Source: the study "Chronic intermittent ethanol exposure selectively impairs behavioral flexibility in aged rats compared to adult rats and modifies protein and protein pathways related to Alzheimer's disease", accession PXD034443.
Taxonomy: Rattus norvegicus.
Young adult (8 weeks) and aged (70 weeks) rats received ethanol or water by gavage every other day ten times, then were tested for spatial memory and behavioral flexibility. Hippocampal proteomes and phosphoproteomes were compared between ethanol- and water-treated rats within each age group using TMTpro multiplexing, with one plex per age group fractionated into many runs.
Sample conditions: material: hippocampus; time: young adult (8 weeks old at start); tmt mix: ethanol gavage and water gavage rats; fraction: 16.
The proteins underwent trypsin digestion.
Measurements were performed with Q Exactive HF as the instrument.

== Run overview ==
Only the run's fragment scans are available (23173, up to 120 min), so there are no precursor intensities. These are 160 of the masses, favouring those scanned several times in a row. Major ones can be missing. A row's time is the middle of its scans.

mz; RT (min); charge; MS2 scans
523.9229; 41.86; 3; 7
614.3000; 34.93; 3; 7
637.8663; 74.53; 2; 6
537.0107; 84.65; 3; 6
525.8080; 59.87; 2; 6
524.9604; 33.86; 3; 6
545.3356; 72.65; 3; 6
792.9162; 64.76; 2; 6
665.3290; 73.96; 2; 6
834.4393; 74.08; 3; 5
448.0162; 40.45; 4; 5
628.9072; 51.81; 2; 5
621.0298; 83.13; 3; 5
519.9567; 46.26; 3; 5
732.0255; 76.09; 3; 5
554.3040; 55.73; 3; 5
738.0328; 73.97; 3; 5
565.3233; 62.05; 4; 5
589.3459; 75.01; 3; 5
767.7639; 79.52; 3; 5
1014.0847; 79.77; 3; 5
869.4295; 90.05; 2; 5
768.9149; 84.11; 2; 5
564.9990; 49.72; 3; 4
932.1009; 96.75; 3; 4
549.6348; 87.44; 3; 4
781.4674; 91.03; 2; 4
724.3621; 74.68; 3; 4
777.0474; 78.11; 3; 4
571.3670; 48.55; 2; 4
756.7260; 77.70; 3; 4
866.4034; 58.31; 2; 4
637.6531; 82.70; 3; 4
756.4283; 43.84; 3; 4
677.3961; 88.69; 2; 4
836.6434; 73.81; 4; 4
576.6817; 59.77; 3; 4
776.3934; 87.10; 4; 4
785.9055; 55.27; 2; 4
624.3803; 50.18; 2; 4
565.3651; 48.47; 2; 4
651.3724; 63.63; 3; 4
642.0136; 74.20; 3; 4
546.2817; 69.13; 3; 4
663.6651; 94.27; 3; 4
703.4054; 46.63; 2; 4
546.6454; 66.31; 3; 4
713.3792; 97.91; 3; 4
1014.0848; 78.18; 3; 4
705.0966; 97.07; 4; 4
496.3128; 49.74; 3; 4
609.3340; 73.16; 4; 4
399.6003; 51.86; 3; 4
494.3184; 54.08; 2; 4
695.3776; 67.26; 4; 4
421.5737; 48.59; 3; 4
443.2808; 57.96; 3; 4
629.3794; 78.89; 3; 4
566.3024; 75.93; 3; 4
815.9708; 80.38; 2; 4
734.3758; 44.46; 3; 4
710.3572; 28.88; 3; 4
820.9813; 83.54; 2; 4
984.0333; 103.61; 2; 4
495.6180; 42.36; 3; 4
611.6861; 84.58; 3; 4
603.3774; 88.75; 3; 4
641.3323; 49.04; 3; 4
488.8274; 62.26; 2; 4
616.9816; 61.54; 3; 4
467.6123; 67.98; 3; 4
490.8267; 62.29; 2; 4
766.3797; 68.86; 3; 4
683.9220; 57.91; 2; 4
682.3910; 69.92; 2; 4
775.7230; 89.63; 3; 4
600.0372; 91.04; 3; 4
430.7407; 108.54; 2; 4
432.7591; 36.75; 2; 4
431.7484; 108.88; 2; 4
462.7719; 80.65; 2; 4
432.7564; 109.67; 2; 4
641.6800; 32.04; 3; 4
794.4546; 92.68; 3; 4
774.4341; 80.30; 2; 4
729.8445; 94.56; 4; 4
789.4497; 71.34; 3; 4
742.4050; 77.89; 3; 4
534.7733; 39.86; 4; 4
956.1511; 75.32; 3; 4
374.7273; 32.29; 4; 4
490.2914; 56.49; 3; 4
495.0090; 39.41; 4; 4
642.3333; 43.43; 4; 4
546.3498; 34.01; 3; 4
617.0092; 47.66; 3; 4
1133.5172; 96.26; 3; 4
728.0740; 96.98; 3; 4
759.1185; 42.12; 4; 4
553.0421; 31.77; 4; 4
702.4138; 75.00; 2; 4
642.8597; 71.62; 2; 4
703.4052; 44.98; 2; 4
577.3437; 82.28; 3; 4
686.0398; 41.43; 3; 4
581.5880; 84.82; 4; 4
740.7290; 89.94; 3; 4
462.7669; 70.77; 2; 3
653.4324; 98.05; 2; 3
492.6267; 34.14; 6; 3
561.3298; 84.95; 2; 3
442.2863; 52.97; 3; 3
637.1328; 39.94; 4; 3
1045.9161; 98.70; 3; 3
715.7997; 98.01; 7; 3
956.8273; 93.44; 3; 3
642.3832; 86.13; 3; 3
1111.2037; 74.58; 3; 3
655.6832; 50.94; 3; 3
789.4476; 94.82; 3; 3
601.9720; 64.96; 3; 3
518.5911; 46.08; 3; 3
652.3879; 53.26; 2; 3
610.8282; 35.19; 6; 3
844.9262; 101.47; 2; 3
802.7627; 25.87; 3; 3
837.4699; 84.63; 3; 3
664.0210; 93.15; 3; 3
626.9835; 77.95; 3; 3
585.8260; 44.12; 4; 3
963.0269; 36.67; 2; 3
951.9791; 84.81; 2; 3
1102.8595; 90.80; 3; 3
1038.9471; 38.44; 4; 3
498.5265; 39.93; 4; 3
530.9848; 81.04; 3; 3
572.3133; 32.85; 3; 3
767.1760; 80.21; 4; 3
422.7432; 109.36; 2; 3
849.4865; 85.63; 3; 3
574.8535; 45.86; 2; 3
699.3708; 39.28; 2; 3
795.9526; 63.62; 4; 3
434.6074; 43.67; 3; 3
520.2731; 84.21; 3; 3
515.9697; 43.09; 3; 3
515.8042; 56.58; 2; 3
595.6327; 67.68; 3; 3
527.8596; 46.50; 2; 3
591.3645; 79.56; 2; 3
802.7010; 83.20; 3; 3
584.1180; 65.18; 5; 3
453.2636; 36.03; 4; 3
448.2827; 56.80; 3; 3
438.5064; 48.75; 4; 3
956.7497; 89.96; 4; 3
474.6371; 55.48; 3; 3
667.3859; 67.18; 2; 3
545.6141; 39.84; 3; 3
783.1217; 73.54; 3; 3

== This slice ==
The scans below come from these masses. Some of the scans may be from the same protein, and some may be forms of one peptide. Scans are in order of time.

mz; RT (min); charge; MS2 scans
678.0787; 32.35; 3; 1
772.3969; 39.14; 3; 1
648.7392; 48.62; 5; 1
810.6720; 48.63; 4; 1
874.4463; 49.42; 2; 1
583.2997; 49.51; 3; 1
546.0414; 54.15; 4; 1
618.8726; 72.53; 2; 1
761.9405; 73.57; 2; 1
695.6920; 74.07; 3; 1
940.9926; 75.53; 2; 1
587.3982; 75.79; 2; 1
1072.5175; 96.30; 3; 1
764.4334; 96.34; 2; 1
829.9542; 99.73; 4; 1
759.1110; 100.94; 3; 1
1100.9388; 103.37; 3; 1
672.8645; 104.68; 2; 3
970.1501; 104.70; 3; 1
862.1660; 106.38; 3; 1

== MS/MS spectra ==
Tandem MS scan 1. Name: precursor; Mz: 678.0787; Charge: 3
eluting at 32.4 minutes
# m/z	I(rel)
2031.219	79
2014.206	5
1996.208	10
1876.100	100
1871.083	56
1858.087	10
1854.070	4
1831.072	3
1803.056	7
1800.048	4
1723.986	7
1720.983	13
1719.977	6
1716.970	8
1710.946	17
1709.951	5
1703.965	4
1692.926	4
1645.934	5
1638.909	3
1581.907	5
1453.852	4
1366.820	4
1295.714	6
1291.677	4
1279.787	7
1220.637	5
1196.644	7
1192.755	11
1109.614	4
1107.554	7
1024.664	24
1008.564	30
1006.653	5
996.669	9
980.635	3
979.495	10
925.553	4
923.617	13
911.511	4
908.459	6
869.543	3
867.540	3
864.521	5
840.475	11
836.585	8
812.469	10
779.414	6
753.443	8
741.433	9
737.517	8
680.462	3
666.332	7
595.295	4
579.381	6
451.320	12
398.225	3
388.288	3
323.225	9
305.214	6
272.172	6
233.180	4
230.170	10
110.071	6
Top candidate: (+304.21)-K(+304.21)VSTPASSSQK(+304.21) 0.99
From: Vacuolar protein sorting-associated protein 72 homolog (Vps72, F7FDV0)
Peaks accounted for:
305.214 intact tag
451.320 y1
579.381 y2
737.517 b1
753.443 y4
836.585 b2
840.475 y5
911.511 y6
923.617 b3
996.669 a4
1006.653 b4-H2O
1008.564 y7
1024.664 b4
1109.614 y8
1192.755 b6
1196.644 y9
1279.787 b7
1295.714 y10
1366.820 b8
1453.852 b9
1581.907 b10

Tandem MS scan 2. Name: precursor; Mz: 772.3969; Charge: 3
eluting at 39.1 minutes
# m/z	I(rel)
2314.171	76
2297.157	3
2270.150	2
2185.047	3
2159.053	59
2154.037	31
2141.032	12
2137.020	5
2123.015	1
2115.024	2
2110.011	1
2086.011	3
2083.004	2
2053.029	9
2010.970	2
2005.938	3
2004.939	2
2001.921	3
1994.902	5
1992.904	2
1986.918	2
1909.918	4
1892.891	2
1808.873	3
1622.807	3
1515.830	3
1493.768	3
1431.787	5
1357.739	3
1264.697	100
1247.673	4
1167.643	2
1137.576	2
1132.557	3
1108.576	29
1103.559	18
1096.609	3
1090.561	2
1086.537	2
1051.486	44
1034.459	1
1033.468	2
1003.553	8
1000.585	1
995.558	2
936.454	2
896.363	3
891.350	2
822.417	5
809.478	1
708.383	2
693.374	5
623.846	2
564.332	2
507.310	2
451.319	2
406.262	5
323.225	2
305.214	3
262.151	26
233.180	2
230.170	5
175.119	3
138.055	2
Top candidate: (+304.21)-TTGEENDPATWK(+304.21)N(+0.98)SR 0.99
From: Dynamin-1-like protein (Dnm1l, O35303)
Peaks accounted for:
175.119 y1
262.151 y2
305.214 intact tag
406.262 b1
507.310 b2
564.332 b3
623.846 y8-H2O²⁺
693.374 b4
809.478 y4
822.417 b5
936.454 b6
995.558 y5
1003.553 int(PATWK(+304.21)N(+0.98))
1033.468 b7-H2O
1034.459 b7-NH3
1051.486 b7
1096.609 y6
1167.643 y7
1247.673 y8-NH3
1264.697 y8
1493.768 y10
1622.807 y11
1808.873 y13
1892.891 y14-NH3
1909.918 y14

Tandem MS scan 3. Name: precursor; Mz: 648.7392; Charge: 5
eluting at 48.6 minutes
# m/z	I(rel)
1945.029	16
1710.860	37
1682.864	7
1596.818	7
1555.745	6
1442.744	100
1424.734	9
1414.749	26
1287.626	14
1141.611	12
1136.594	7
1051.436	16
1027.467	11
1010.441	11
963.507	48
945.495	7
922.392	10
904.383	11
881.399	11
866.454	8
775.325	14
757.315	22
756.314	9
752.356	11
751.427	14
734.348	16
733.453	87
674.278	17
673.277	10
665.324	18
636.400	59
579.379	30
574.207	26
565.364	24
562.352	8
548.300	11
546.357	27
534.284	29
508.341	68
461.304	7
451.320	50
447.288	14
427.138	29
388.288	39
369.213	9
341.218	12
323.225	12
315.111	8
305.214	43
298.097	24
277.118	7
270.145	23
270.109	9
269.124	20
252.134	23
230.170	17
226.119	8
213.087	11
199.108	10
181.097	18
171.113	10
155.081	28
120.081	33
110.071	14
Top candidate: (+304.21)-GGDMSEEK(+304.21)PGNPTPTAVPDGENK(+304.21) 0.99
From: Thioredoxin-related transmembrane protein 2 (Tmx2, Q5XIK2)
Peaks accounted for:
252.134 int(PTA-H2O)
269.124 int(PGN)
270.109 int(PDG)
270.145 int(PTA)
305.214 intact tag
369.213 int(PTAV)
451.320 y1
534.284 b3
565.364 y2
665.324 b4
734.348 b5-H2O
751.427 y4
752.356 b5
866.454 y5
881.399 b6
945.495 y6-H2O
963.507 y6
1010.441 b7
1414.749 y11-H2O
1424.734 b8-H2O
1442.744 b8
1596.818 b10
1682.864 y14-H2O
1710.860 b11

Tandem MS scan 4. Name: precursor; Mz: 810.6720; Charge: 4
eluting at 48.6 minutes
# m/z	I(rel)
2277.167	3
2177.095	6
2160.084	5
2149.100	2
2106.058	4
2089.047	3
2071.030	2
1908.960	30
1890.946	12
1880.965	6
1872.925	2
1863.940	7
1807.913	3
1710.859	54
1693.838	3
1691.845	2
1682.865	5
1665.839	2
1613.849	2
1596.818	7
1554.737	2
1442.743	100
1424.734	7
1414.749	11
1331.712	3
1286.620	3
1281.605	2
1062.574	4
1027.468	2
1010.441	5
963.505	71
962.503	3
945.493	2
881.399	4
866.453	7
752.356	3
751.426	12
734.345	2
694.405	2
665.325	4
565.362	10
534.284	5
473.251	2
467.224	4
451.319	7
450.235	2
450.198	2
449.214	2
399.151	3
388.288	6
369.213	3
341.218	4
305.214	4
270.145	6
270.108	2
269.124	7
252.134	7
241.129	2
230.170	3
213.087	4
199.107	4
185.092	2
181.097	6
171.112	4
The same neutral mass as scan 3, at another charge and at about the same time. Shared peaks include scan 3's b8, b10, b11, y1, y2, y4, y5 and y6.
Top candidate: (+304.21)-GGDMSEEK(+304.21)PGNPTPTAVPDGENK(+304.21) 0.99
From: Thioredoxin-related transmembrane protein 2 (Tmx2, Q5XIK2)
Peaks accounted for:
171.112 int(AV)
181.097 int(PT-H2O)
185.092 int(PD-CO)
199.107 int(PT)
213.087 int(PD)
252.134 int(PTA-H2O)
269.124 int(PGN)
270.108 int(PDG)
270.145 int(PTA)
305.214 intact tag
369.213 int(PTAV)
399.151 int(PDGE)
451.319 y1
467.224 int(PGNPT)
473.251 y6-H2O²⁺
534.284 b3
565.362 y2
665.325 b4
694.405 y3
734.345 b5-H2O
751.426 y4
752.356 b5
866.453 y5
881.399 b6
945.493 y6-H2O
963.505 y6
1010.441 b7
1062.574 y7
1331.712 y10
1414.749 y11-H2O
1424.734 b8-H2O
1442.743 b8
1596.818 b10
1682.865 y14-H2O
1693.838 b11-NH3
1710.859 b11
1807.913 b12
1880.965 a13
1890.946 b13-H2O
1908.960 b13
2089.047 b15-H2O
2160.084 b16-H2O
2277.167 b17

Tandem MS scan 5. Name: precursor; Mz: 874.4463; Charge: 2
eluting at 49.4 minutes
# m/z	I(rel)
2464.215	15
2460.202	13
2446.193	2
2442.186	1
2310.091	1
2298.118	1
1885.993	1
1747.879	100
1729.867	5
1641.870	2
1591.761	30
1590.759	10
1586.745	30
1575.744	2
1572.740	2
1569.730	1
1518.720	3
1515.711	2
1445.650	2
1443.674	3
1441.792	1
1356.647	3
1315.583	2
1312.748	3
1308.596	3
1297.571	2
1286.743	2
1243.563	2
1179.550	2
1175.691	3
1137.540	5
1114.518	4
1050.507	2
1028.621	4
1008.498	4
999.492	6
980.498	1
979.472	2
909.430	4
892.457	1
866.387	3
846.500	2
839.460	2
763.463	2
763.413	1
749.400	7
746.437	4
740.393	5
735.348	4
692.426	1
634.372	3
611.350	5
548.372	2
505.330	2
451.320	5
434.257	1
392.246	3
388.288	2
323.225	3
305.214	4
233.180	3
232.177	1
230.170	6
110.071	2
Top candidate: (+304.21)-SLEDC(+57.02)VEC(+57.02)K(+304.21) 0.99
From: Rho GTPase-activating protein 35 (Arhgap35, P81128)
Peaks accounted for:
305.214 intact tag
392.246 b1
451.320 y1
505.330 b2
611.350 y2
634.372 b3
740.393 y3
749.400 b4
839.460 y4
909.430 b5
980.498 a6
999.492 y5
1008.498 b6
1114.518 y6
1137.540 b7
1243.563 y7
1297.571 b8
1356.647 y8
1747.879 parent

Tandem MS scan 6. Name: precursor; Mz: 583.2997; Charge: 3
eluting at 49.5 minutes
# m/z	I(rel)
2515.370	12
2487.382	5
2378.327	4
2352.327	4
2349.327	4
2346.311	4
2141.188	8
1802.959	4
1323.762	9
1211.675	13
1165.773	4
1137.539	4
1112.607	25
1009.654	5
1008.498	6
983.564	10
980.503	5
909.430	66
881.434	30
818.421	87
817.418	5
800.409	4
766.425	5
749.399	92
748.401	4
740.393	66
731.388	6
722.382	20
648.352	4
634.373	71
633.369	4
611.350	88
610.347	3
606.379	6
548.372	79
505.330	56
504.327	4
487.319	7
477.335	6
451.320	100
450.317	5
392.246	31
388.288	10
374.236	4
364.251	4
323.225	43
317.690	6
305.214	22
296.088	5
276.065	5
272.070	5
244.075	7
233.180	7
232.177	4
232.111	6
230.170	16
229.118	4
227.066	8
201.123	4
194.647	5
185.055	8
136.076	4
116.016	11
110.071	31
The same neutral mass as scan 5, at another charge and at about the same time. Shared peaks include that scan's b3, b4, b5, b6, b7, y1, y2 and y3.
Top candidate: (+304.21)-SLEDC(+57.02)VEC(+57.02)K(+304.21) 0.99
From: Rho GTPase-activating protein 35 (Arhgap35, P81128)
Peaks accounted for:
201.123 int(VE-CO)
229.118 int(VE)
276.065 int(DC(+57.02))
305.214 intact tag
364.251 a1
392.246 b1
451.320 y1
477.335 a2
487.319 b2-H2O
505.330 b2
606.379 a3
611.350 y2
634.373 b3
722.382 y3-H2O
731.388 b4-H2O
740.393 y3
749.399 b4
881.434 a5
909.430 b5
980.503 a6
1008.498 b6
1137.539 b7

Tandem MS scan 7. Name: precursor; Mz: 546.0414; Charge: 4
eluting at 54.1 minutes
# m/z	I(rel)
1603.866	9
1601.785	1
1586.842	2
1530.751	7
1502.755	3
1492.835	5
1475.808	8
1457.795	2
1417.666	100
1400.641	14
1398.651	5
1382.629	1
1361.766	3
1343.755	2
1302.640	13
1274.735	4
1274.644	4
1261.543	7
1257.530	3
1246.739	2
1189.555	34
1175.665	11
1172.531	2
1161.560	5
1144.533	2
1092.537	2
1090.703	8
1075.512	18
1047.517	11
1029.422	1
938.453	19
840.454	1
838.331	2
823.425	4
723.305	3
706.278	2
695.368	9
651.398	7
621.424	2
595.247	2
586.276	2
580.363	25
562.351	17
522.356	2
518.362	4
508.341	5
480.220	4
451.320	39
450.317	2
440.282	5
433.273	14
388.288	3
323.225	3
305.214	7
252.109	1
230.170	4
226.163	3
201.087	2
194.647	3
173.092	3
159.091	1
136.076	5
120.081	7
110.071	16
Top candidate: (+304.21)-QFDQDHNLDLAEK(+304.21) 0.99
From: Rho GTPase-activating protein 35 (Arhgap35, P81128)
Peaks accounted for:
110.071 H immonium
120.081 F immonium
173.092 int(AE-CO)
201.087 int(AE)
226.163 y1²⁺
252.109 int(HN)
305.214 intact tag
433.273 b1
451.320 y1
480.220 int(DHNL)
562.351 y2-H2O
580.363 y2
586.276 b7-H2O²⁺
651.398 y3
695.368 b3
823.425 b4
938.453 b5
1047.517 a6
1075.512 b6
1161.560 a7
1172.531 b7-NH3
1189.555 b7
1274.644 a8
1302.640 b8
1400.641 b9-NH3
1417.666 b9
1502.755 a10
1530.751 b10
1601.785 b11

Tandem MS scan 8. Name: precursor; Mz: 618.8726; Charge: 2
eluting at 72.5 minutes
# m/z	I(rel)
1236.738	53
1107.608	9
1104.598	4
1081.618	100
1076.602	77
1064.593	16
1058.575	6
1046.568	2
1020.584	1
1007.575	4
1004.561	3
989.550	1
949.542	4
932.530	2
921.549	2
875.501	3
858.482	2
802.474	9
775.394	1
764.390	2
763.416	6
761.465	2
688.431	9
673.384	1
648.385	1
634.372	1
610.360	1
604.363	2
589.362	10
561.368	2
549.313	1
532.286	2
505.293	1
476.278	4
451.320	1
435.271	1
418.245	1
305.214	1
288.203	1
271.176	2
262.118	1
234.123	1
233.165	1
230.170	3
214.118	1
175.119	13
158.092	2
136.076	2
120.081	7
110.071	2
Top candidate: (+304.21)-GNLVNFLR 0.99
From: Megakaryocyte-associated tyrosine-protein kinase (Matk, P41243)
Peaks accounted for:
120.081 F immonium
158.092 y1-NH3
175.119 y1
271.176 y2-NH3
288.203 y2
305.214 intact tag
418.245 y3-NH3
435.271 y3
476.278 b2
532.286 y4-NH3
549.313 y4
561.368 a3
589.362 b3
610.360 parent-NH3²⁺
648.385 y5
688.431 b4
761.465 y6
802.474 b5
858.482 y7-NH3
875.501 y7
921.549 a6
949.542 b6
1236.738 parent

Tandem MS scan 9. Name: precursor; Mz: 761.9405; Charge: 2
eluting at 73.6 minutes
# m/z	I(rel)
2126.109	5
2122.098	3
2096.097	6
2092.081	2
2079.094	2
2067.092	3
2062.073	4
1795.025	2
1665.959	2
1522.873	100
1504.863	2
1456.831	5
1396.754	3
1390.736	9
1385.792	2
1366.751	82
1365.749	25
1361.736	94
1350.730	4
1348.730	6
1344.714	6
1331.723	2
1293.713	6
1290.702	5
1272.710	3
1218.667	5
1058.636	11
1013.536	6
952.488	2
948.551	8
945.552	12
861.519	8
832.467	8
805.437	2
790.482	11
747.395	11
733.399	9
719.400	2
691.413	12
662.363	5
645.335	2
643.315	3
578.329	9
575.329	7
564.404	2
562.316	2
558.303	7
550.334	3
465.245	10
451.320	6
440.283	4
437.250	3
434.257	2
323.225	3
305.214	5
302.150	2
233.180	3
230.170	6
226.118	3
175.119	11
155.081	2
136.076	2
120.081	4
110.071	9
Top candidate: (+304.21)-C(+57.02)ILVASPGFVR 0.99
From: Protein pelota homolog (Pelo, Q5XIP1)
Peaks accounted for:
120.081 F immonium
175.119 y1
302.150 int(PGF)
305.214 intact tag
437.250 a1
465.245 b1
550.334 a2
558.303 y5-NH3
575.329 y5
578.329 b2
645.335 y6-NH3
662.363 y6
691.413 b3
733.399 y7
790.482 b4
832.467 y8
861.519 b5
945.552 y9
948.551 b6
1058.636 y10
1522.873 parent

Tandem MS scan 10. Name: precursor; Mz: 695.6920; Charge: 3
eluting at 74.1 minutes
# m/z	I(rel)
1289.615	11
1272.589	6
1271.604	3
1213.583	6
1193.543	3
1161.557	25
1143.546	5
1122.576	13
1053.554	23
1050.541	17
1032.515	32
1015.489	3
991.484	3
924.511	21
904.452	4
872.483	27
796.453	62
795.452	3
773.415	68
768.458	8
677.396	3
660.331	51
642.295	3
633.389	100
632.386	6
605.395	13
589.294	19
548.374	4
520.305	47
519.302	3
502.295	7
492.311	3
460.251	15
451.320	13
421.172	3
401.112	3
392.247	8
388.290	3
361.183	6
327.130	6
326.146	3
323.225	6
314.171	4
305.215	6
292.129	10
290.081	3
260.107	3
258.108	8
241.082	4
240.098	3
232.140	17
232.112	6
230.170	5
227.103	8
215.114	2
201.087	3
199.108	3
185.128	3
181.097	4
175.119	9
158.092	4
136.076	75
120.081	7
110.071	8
Top candidate: (+304.21)-SQLYQEC(+57.02)VLAEVEGR 0.99
From: Regulator of G-protein signaling 12 (Rgs12, O08774)
Peaks accounted for:
136.076 Y immonium
158.092 y1-NH3
175.119 y1
181.097 y3²⁺
185.128 int(LA)
201.087 int(AE)
215.114 y2-NH3
232.112 int(C(+57.02)V-CO)
232.140 y2
240.098 int(QE-H2O)
258.108 int(QE)
260.107 int(C(+57.02)V)
290.081 int(EC(+57.02))
292.129 int(YQ)
305.215 intact tag
314.171 int(LAE)
361.183 y3
392.247 b1
421.172 int(YQE)
460.251 y4
492.311 a2
502.295 b2-H2O
520.305 b2
589.294 y5
605.395 a3
633.389 b3
660.331 y6
768.458 a4
773.415 y7
796.453 b4
872.483 y8
924.511 b5
1015.489 y9-NH3
1032.515 y9
1053.554 b6
1143.546 y10-H2O
1161.557 y10
1213.583 b7
1271.604 y11-H2O
1272.589 y11-NH3
1289.615 y11

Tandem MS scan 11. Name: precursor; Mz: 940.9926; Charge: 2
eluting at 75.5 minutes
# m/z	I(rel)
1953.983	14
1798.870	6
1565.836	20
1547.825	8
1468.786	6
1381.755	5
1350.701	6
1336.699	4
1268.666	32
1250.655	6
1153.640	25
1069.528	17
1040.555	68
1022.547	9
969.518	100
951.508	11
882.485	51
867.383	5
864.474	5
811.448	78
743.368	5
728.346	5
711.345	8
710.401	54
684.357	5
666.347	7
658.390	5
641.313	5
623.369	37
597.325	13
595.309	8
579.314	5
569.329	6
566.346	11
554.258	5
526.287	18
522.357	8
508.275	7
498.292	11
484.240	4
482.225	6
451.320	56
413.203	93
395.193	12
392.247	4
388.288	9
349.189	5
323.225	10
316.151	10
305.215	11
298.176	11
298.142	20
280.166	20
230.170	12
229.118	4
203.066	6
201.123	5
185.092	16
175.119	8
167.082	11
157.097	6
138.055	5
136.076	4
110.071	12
Top candidate: DSLPSLDLASATSGDK(+304.21) 0.99
From: WD repeat-containing protein 44 (Wdr44, Q9R037)
Peaks accounted for:
157.097 int(PS-CO)
167.082 int(PS-H2O)
185.092 int(PS)
201.123 int(SL)
203.066 b2
229.118 int(LD)
280.166 int(SLP-H2O)
298.142 b3-H2O
298.176 int(SLP)
305.215 intact tag
316.151 b3
395.193 b4-H2O
413.203 b4
451.320 y1
482.225 b5-H2O
526.287 int(PSLDL)
566.346 y2
595.309 b6-H2O
597.325 int(PSLDLA)
623.369 y3
710.401 y4
728.346 b7
811.448 y5
864.474 y6-H2O
882.485 y6
951.508 y7-H2O
969.518 y7
1022.547 y8-H2O
1040.555 y8
1153.640 y9
1250.655 y10-H2O
1268.666 y10
1381.755 y11
1468.786 y12
1547.825 y13-H2O
1565.836 y13

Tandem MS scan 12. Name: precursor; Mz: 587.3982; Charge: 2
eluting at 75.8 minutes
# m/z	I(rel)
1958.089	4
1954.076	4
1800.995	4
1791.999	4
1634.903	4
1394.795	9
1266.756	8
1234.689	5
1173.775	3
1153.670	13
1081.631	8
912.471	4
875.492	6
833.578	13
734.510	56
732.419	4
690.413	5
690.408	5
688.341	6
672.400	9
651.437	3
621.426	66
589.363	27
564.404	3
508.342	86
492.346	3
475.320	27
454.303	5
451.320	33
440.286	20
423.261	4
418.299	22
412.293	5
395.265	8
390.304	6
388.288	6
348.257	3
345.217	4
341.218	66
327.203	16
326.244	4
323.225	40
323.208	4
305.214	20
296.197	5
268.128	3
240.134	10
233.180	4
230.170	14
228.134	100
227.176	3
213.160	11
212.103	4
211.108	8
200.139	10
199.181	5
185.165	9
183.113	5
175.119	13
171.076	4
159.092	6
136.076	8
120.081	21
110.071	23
Top candidate: INLVILGK(+304.21) 0.99
From: Rho GTPase-activating protein 35 (Arhgap35, P81128)
Peaks accounted for:
185.165 int(LV-CO)
199.181 int(IL-CO)
200.139 a2
211.108 b2-NH3
213.160 int(LV)
227.176 int(IL)
228.134 b2
305.214 intact tag
323.208 b3-H2O
326.244 int(LVI)
327.203 int(NLV)
341.218 b3
412.293 a4
423.261 b4-NH3
440.286 b4
451.320 y1
508.342 y2
621.426 y3
734.510 y4
833.578 y5

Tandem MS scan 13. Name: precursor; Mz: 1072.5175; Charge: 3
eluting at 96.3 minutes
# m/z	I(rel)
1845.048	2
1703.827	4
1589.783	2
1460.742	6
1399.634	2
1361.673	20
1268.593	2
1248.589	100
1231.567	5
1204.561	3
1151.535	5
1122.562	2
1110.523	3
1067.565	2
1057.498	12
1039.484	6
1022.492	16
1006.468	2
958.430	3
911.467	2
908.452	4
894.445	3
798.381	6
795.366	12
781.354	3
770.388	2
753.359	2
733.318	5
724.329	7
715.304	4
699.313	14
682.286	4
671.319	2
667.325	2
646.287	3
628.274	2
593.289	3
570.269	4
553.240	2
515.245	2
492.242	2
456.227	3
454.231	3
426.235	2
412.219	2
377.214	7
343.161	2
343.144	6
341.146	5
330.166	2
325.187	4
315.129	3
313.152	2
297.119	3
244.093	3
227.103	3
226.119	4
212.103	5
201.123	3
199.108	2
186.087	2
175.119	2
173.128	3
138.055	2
Top candidate: SLEGQMSPQVPNMLNEVIPENLAMTDTTR 0.99
From: Reticulon-3 (Rtn3, Q6RJR6)
Peaks accounted for:
173.128 a2
175.119 y1
186.087 int(GQ)
199.108 int(PE-CO)
201.123 b2
212.103 int(PN)
226.119 int(PQ)
227.103 int(PE)
244.093 int(NE)
297.119 int(EGQ-H2O)
313.152 int(SPQ)
315.129 int(EGQ)
325.187 int(PQV)
330.166 b3
341.146 int(PEN)
343.144 int(PNM)
343.161 int(NEV)
377.214 y3
412.219 int(SPQV)
454.231 int(IPEN)
456.227 int(PNML)
492.242 y4
515.245 b5
570.269 int(PNMLN)
593.289 y5
628.274 b6-H2O
646.287 b6
667.325 int(PQVPNM)
699.313 int(PNMLNE)
715.304 b7-H2O
724.329 y6
733.318 b7
795.366 y7
908.452 y8
958.430 b9
1022.492 y9
1039.484 b10-H2O
1057.498 b10
1151.535 y10
1231.567 y11-NH3
1248.589 y11
1268.593 b12
1361.673 y12
1399.634 b13
1460.742 y13
1589.783 y14
1703.827 y15

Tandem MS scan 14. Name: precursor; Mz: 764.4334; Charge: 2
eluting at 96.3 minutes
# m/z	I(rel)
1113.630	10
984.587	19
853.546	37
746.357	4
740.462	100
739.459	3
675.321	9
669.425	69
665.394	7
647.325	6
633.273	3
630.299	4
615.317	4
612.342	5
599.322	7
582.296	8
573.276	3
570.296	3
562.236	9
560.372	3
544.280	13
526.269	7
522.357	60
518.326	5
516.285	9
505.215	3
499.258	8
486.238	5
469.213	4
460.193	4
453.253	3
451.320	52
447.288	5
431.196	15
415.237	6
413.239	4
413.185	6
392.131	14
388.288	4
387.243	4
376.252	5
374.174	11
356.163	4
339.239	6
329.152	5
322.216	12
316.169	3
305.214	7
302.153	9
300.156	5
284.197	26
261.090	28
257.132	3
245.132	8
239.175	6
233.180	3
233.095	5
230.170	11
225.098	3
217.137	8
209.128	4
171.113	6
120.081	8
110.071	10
Top candidate: LGLMEMIAFAK(+304.21) 0.99
From: Glycerol-3-phosphate dehydrogenase [NAD(+)], cytoplasmic (Gpd1, O35077)
Peaks accounted for:
120.081 F immonium
171.113 b2
217.137 int(LM-CO)
233.095 int(ME-CO)
245.132 int(LM)
261.090 int(ME)
284.197 b3
302.153 int(GLM)
305.214 intact tag
316.169 int(MIA)
356.163 int(LME-H2O)
374.174 int(LME)
387.243 a4
392.131 int(MEM)
415.237 b4
431.196 int(GLME)
451.320 y1
505.215 int(LMEM)
516.285 a5
522.357 y2
526.269 b5-H2O
544.280 b5
647.325 a6
669.425 y3
675.321 b6
740.462 y4
853.546 y5
984.587 y6
1113.630 y7

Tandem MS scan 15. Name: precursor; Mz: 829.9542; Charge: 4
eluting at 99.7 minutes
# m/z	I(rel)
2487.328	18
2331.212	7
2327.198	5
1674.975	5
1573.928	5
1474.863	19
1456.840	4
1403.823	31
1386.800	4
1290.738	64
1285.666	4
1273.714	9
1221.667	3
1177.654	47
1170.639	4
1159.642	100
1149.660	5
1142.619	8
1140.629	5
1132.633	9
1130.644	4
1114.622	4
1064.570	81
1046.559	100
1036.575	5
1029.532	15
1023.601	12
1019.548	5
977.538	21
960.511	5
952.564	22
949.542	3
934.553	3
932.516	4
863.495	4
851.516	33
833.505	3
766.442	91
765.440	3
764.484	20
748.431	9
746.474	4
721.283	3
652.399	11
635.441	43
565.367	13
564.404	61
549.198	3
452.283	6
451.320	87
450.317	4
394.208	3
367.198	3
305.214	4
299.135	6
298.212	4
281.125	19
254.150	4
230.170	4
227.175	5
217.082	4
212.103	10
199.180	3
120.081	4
Top candidate: (+304.21)-FISNPNSIILAVTAANTDM(+15.99)ATSEALK(+304.21) 0.99
From: Dynamin-1-like protein (Dnm1l, O35303)
Peaks accounted for:
120.081 F immonium
199.180 int(II-CO)
212.103 int(NP)
217.082 int(TD)
227.175 int(II)
281.125 int(SNP-H2O)
298.212 int(ILA)
299.135 int(SNP)
305.214 intact tag
451.320 y1
452.283 b1
564.404 y2
565.367 b2
635.441 y3
652.399 b3
746.474 y4-H2O
748.431 b4-H2O
764.484 y4
766.442 b4
833.505 y5-H2O
851.516 y5
863.495 b5
934.553 y6-H2O
949.542 a6
952.564 y6
960.511 b6-NH3
977.538 b6
1023.601 y7
1036.575 a7
1046.559 b7-H2O
1064.570 b7
1149.660 a8
1159.642 b8-H2O
1170.639 y8
1177.654 b8
1221.667 y9-CH4SO
1273.714 b9-NH3
1285.666 y9
1290.738 b9
1386.800 b10-NH3
1403.823 b10
1456.840 b11-H2O
1474.863 b11
1573.928 b12
1674.975 b13

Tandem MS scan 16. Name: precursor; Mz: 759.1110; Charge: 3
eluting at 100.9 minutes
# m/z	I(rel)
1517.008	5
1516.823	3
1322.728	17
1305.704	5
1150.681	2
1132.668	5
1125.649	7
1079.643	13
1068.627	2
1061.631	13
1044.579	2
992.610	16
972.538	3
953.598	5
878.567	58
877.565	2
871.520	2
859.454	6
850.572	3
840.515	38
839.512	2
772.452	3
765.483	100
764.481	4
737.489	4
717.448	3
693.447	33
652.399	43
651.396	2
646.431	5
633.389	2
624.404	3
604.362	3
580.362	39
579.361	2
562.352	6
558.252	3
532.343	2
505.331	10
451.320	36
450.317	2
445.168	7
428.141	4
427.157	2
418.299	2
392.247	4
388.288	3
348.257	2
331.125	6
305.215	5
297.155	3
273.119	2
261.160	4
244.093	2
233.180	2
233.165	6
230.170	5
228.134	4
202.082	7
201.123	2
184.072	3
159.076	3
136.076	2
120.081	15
Top candidate: (+304.21)-SLFLINSAGDIFLEK(+304.21) 0.99
From: AP-3 complex subunit mu-2 (Ap3m2, P53678)
Peaks accounted for:
120.081 F immonium
159.076 int(SA)
184.072 int(NS-H2O)
202.082 int(NS)
228.134 int(IN)
233.165 int(LF-CO)
244.093 int(AGD)
261.160 int(LF)
273.119 int(NSA)
305.215 intact tag
331.125 int(SAGD)
392.247 b1
451.320 y1
505.331 b2
562.352 y2-H2O
580.362 y2
624.404 a3
652.399 b3
693.447 y3
737.489 a4
765.483 b4
840.515 y4
850.572 a5
878.567 b5
953.598 y5
992.610 b6
1061.631 b7-H2O
1068.627 y6
1079.643 b7
1125.649 y7
1132.668 b8-H2O
1150.681 b8
1305.704 b10-NH3
1322.728 b10

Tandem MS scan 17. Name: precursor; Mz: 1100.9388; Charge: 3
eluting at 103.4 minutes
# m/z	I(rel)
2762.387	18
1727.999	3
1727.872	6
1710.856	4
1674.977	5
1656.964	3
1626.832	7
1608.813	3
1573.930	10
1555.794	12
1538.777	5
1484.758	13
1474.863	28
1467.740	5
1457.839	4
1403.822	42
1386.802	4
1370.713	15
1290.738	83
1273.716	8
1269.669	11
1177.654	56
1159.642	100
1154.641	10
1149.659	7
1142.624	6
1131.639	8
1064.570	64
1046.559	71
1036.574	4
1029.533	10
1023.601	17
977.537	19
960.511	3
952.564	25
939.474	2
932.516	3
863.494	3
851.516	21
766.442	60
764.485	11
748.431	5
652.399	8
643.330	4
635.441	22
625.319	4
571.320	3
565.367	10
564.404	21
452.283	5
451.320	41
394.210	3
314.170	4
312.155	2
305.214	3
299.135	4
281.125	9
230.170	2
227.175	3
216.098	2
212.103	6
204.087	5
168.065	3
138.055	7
Compared with scan 15, the neutral mass is about 15.99 Da lighter. Shared peaks include that scan's b13, y1, y2, y3, y4, y5, y6 and y7. Moved by the same mass: that scan's y8 to 1154.641, y9 to 1269.669.
Top candidate: (+304.21)-FISNPNSIILAVTAANTDMATSEALK(+304.21) 0.99
From: Dynamin-1-like protein (Dnm1l, O35303)
Peaks accounted for:
212.103 int(NP)
216.098 int(NT)
227.175 int(II)
281.125 int(SNP-H2O)
299.135 int(SNP)
305.214 intact tag
314.170 int(EAL)
451.320 y1
452.283 b1
564.404 y2
565.367 b2
635.441 y3
652.399 b3
748.431 b4-H2O
764.485 y4
766.442 b4
851.516 y5
863.494 b5
952.564 y6
960.511 b6-NH3
977.537 b6
1023.601 y7
1036.574 a7
1046.559 b7-H2O
1064.570 b7
1149.659 a8
1154.641 y8
1159.642 b8-H2O
1177.654 b8
1269.669 y9
1273.716 b9-NH3
1290.738 b9
1370.713 y10
1386.802 b10-NH3
1403.822 b10
1457.839 b11-NH3
1467.740 y11-NH3
1474.863 b11
1484.758 y11
1538.777 y12-NH3
1555.794 y12
1573.930 b12
1608.813 y13-H2O
1626.832 y13
1656.964 b13-H2O
1674.977 b13
1710.856 y14-NH3
1727.872 y14
1727.999 b14-H2O

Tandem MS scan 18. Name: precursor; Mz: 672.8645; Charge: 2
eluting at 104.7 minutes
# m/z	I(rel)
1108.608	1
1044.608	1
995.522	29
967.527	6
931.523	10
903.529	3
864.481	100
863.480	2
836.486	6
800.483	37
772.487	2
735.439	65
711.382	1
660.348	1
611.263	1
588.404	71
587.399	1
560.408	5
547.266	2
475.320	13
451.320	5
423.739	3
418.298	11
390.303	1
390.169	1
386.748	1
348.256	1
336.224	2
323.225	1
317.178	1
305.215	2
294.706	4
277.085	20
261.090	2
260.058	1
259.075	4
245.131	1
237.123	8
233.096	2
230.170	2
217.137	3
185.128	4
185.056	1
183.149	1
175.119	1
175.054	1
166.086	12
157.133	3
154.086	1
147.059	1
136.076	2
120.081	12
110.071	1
Top candidate: (+304.21)-LGLM(+15.99)EMIAF 0.99
From: Glycerol-3-phosphate dehydrogenase [NAD(+)], cytoplasmic (Gpd1, O35077)
Peaks accounted for:
120.081 F immonium
157.133 int(IA-CO)
166.086 y1
185.128 int(IA)
217.137 int(MI-CO)
233.096 int(EM-CO)
237.123 y2
245.131 int(MI)
259.075 int(M(+15.99)E-H2O)
261.090 int(EM)
277.085 int(M(+15.99)E)
305.215 intact tag
390.169 int(LM(+15.99)E)
390.303 a1
418.298 b1
475.320 b2
560.408 a3
588.404 b3
735.439 b4
800.483 b5-CH4SO
836.486 a5
864.481 b5
931.523 b6-CH4SO
967.527 a6
995.522 b6
1044.608 b7-CH4SO
1108.608 b7

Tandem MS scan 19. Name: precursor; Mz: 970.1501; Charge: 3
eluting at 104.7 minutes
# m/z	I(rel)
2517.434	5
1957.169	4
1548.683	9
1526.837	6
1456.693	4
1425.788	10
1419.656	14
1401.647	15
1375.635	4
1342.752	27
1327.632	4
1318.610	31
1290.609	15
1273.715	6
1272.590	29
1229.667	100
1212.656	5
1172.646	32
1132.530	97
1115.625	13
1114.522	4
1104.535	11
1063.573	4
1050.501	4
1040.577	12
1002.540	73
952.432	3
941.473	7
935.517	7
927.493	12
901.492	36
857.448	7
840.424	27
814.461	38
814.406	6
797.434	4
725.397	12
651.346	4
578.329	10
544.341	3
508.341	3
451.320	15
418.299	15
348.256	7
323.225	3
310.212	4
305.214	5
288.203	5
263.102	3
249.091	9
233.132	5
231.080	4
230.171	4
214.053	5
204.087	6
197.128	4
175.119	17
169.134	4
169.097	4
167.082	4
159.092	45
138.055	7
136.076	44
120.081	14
Top candidate: (+304.21)-IC(+57.02)FDEYWTM(+15.99)IGGITSPMANLIR 0.99
From: Protein S100-A16 (S100a16, A6J6N9)
Peaks accounted for:
120.081 F immonium
136.076 Y immonium
159.092 W immonium
175.119 y1
231.080 int(TM(+15.99)-H2O)
249.091 int(TM(+15.99))
263.102 int(FD)
288.203 y2
305.214 intact tag
418.299 b1
578.329 b2
725.397 b3
797.434 y7-NH3
814.461 y7
840.424 b4
901.492 y8
1002.540 y9
1104.535 a6
1114.522 b6-H2O
1115.625 y10
1132.530 b6
1172.646 y11
1229.667 y12
1290.609 a7
1318.610 b7
1342.752 y13
1401.647 b8-H2O
1419.656 b8
1425.788 y14-CH4SO
1526.837 y15-CH4SO
1548.683 b9-H2O

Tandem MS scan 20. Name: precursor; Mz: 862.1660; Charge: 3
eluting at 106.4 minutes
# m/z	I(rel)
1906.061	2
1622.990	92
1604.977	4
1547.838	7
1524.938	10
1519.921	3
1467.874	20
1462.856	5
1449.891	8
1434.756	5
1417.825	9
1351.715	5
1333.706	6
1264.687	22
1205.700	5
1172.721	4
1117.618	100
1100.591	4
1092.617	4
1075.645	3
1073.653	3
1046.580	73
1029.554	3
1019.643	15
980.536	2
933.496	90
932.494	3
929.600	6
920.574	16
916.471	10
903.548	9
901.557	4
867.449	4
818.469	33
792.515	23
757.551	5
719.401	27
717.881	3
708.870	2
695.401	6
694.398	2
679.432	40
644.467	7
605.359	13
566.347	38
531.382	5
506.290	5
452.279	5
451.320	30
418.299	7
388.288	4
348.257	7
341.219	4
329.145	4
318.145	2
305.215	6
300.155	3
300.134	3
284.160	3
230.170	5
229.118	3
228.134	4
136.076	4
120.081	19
Top candidate: (+304.21)-SNVNVDLAFSTLVQLIDK(+304.21) 0.99
From: Rho GTPase-activating protein 35 (Arhgap35, P81128)
Peaks accounted for:
120.081 F immonium
228.134 int(VQ)
229.118 int(DL)
300.155 int(DLA)
305.215 intact tag
329.145 int(NVD)
341.219 int(LVQ)
451.320 y1
452.279 y5-NH3²⁺
506.290 b2
566.347 y2
605.359 b3
679.432 y3
719.401 b4
792.515 y4
818.469 b5
903.548 y5-NH3
916.471 b6-NH3
920.574 y5
933.496 b6
1019.643 y6
1029.554 b7-NH3
1046.580 b7
1100.591 b8-NH3
1117.618 b8
1264.687 b9
1333.706 b10-H2O
1351.715 b10
1434.756 b11-H2O
1467.874 y10
1547.838 b12-H2O
1906.061 b15

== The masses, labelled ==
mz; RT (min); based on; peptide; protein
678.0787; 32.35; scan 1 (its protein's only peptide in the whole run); (+304.21)-K(+304.21)VSTPASSSQK(+304.21); Vps72 (rests on one peptide)
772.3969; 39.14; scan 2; (+304.21)-TTGEENDPATWK(+304.21)N(+0.98)SR; Dnm1l
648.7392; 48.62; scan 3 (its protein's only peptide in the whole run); (+304.21)-GGDMSEEK(+304.21)PGNPTPTAVPDGENK(+304.21); Tmx2 (rests on one peptide)
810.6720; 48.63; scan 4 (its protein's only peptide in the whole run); (+304.21)-GGDMSEEK(+304.21)PGNPTPTAVPDGENK(+304.21); Tmx2 (rests on one peptide)
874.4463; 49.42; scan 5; (+304.21)-SLEDC(+57.02)VEC(+57.02)K(+304.21); Arhgap35
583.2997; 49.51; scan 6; (+304.21)-SLEDC(+57.02)VEC(+57.02)K(+304.21); Arhgap35
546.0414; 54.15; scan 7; (+304.21)-QFDQDHNLDLAEK(+304.21); Arhgap35
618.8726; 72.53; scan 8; (+304.21)-GNLVNFLR; Matk
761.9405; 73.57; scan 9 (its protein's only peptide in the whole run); (+304.21)-C(+57.02)ILVASPGFVR; Pelo (rests on one peptide)
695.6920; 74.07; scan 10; (+304.21)-SQLYQEC(+57.02)VLAEVEGR; Rgs12
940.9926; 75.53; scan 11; DSLPSLDLASATSGDK(+304.21); Wdr44
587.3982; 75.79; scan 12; INLVILGK(+304.21); Arhgap35
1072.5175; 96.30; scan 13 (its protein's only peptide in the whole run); SLEGQMSPQVPNMLNEVIPENLAMTDTTR; Rtn3 (rests on one peptide)
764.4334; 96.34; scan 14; LGLMEMIAFAK(+304.21); Gpd1
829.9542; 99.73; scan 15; (+304.21)-FISNPNSIILAVTAANTDM(+15.99)ATSEALK(+304.21); Dnm1l
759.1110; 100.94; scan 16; (+304.21)-SLFLINSAGDIFLEK(+304.21); Ap3m2
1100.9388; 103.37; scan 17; (+304.21)-FISNPNSIILAVTAANTDMATSEALK(+304.21); Dnm1l
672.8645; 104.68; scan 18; (+304.21)-LGLM(+15.99)EMIAF; Gpd1
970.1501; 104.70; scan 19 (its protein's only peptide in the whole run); (+304.21)-IC(+57.02)FDEYWTM(+15.99)IGGITSPMANLIR; S100a16 (rests on one peptide)
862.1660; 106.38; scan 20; (+304.21)-SNVNVDLAFSTLVQLIDK(+304.21); Arhgap35

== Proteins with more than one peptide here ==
- Scans 2, 15 and 17: 2 peptides of Dynamin-1-like protein (Dnm1l, O35303). These scans cover residues 78-92 and 186-211 of its 755 residues.
- Scans 5, 6, 7, 12 and 20: 4 peptides of Rho GTPase-activating protein 35 (Arhgap35, P81128). These scans cover residues 82-90, 232-249, 598-605 and 1298-1310 of its 1499 residues.
- Scans 14 and 18: 2 peptides of Glycerol-3-phosphate dehydrogenase [NAD(+)], cytoplasmic (Gpd1, O35077). These scans cover residues 230-240 of its 349 residues.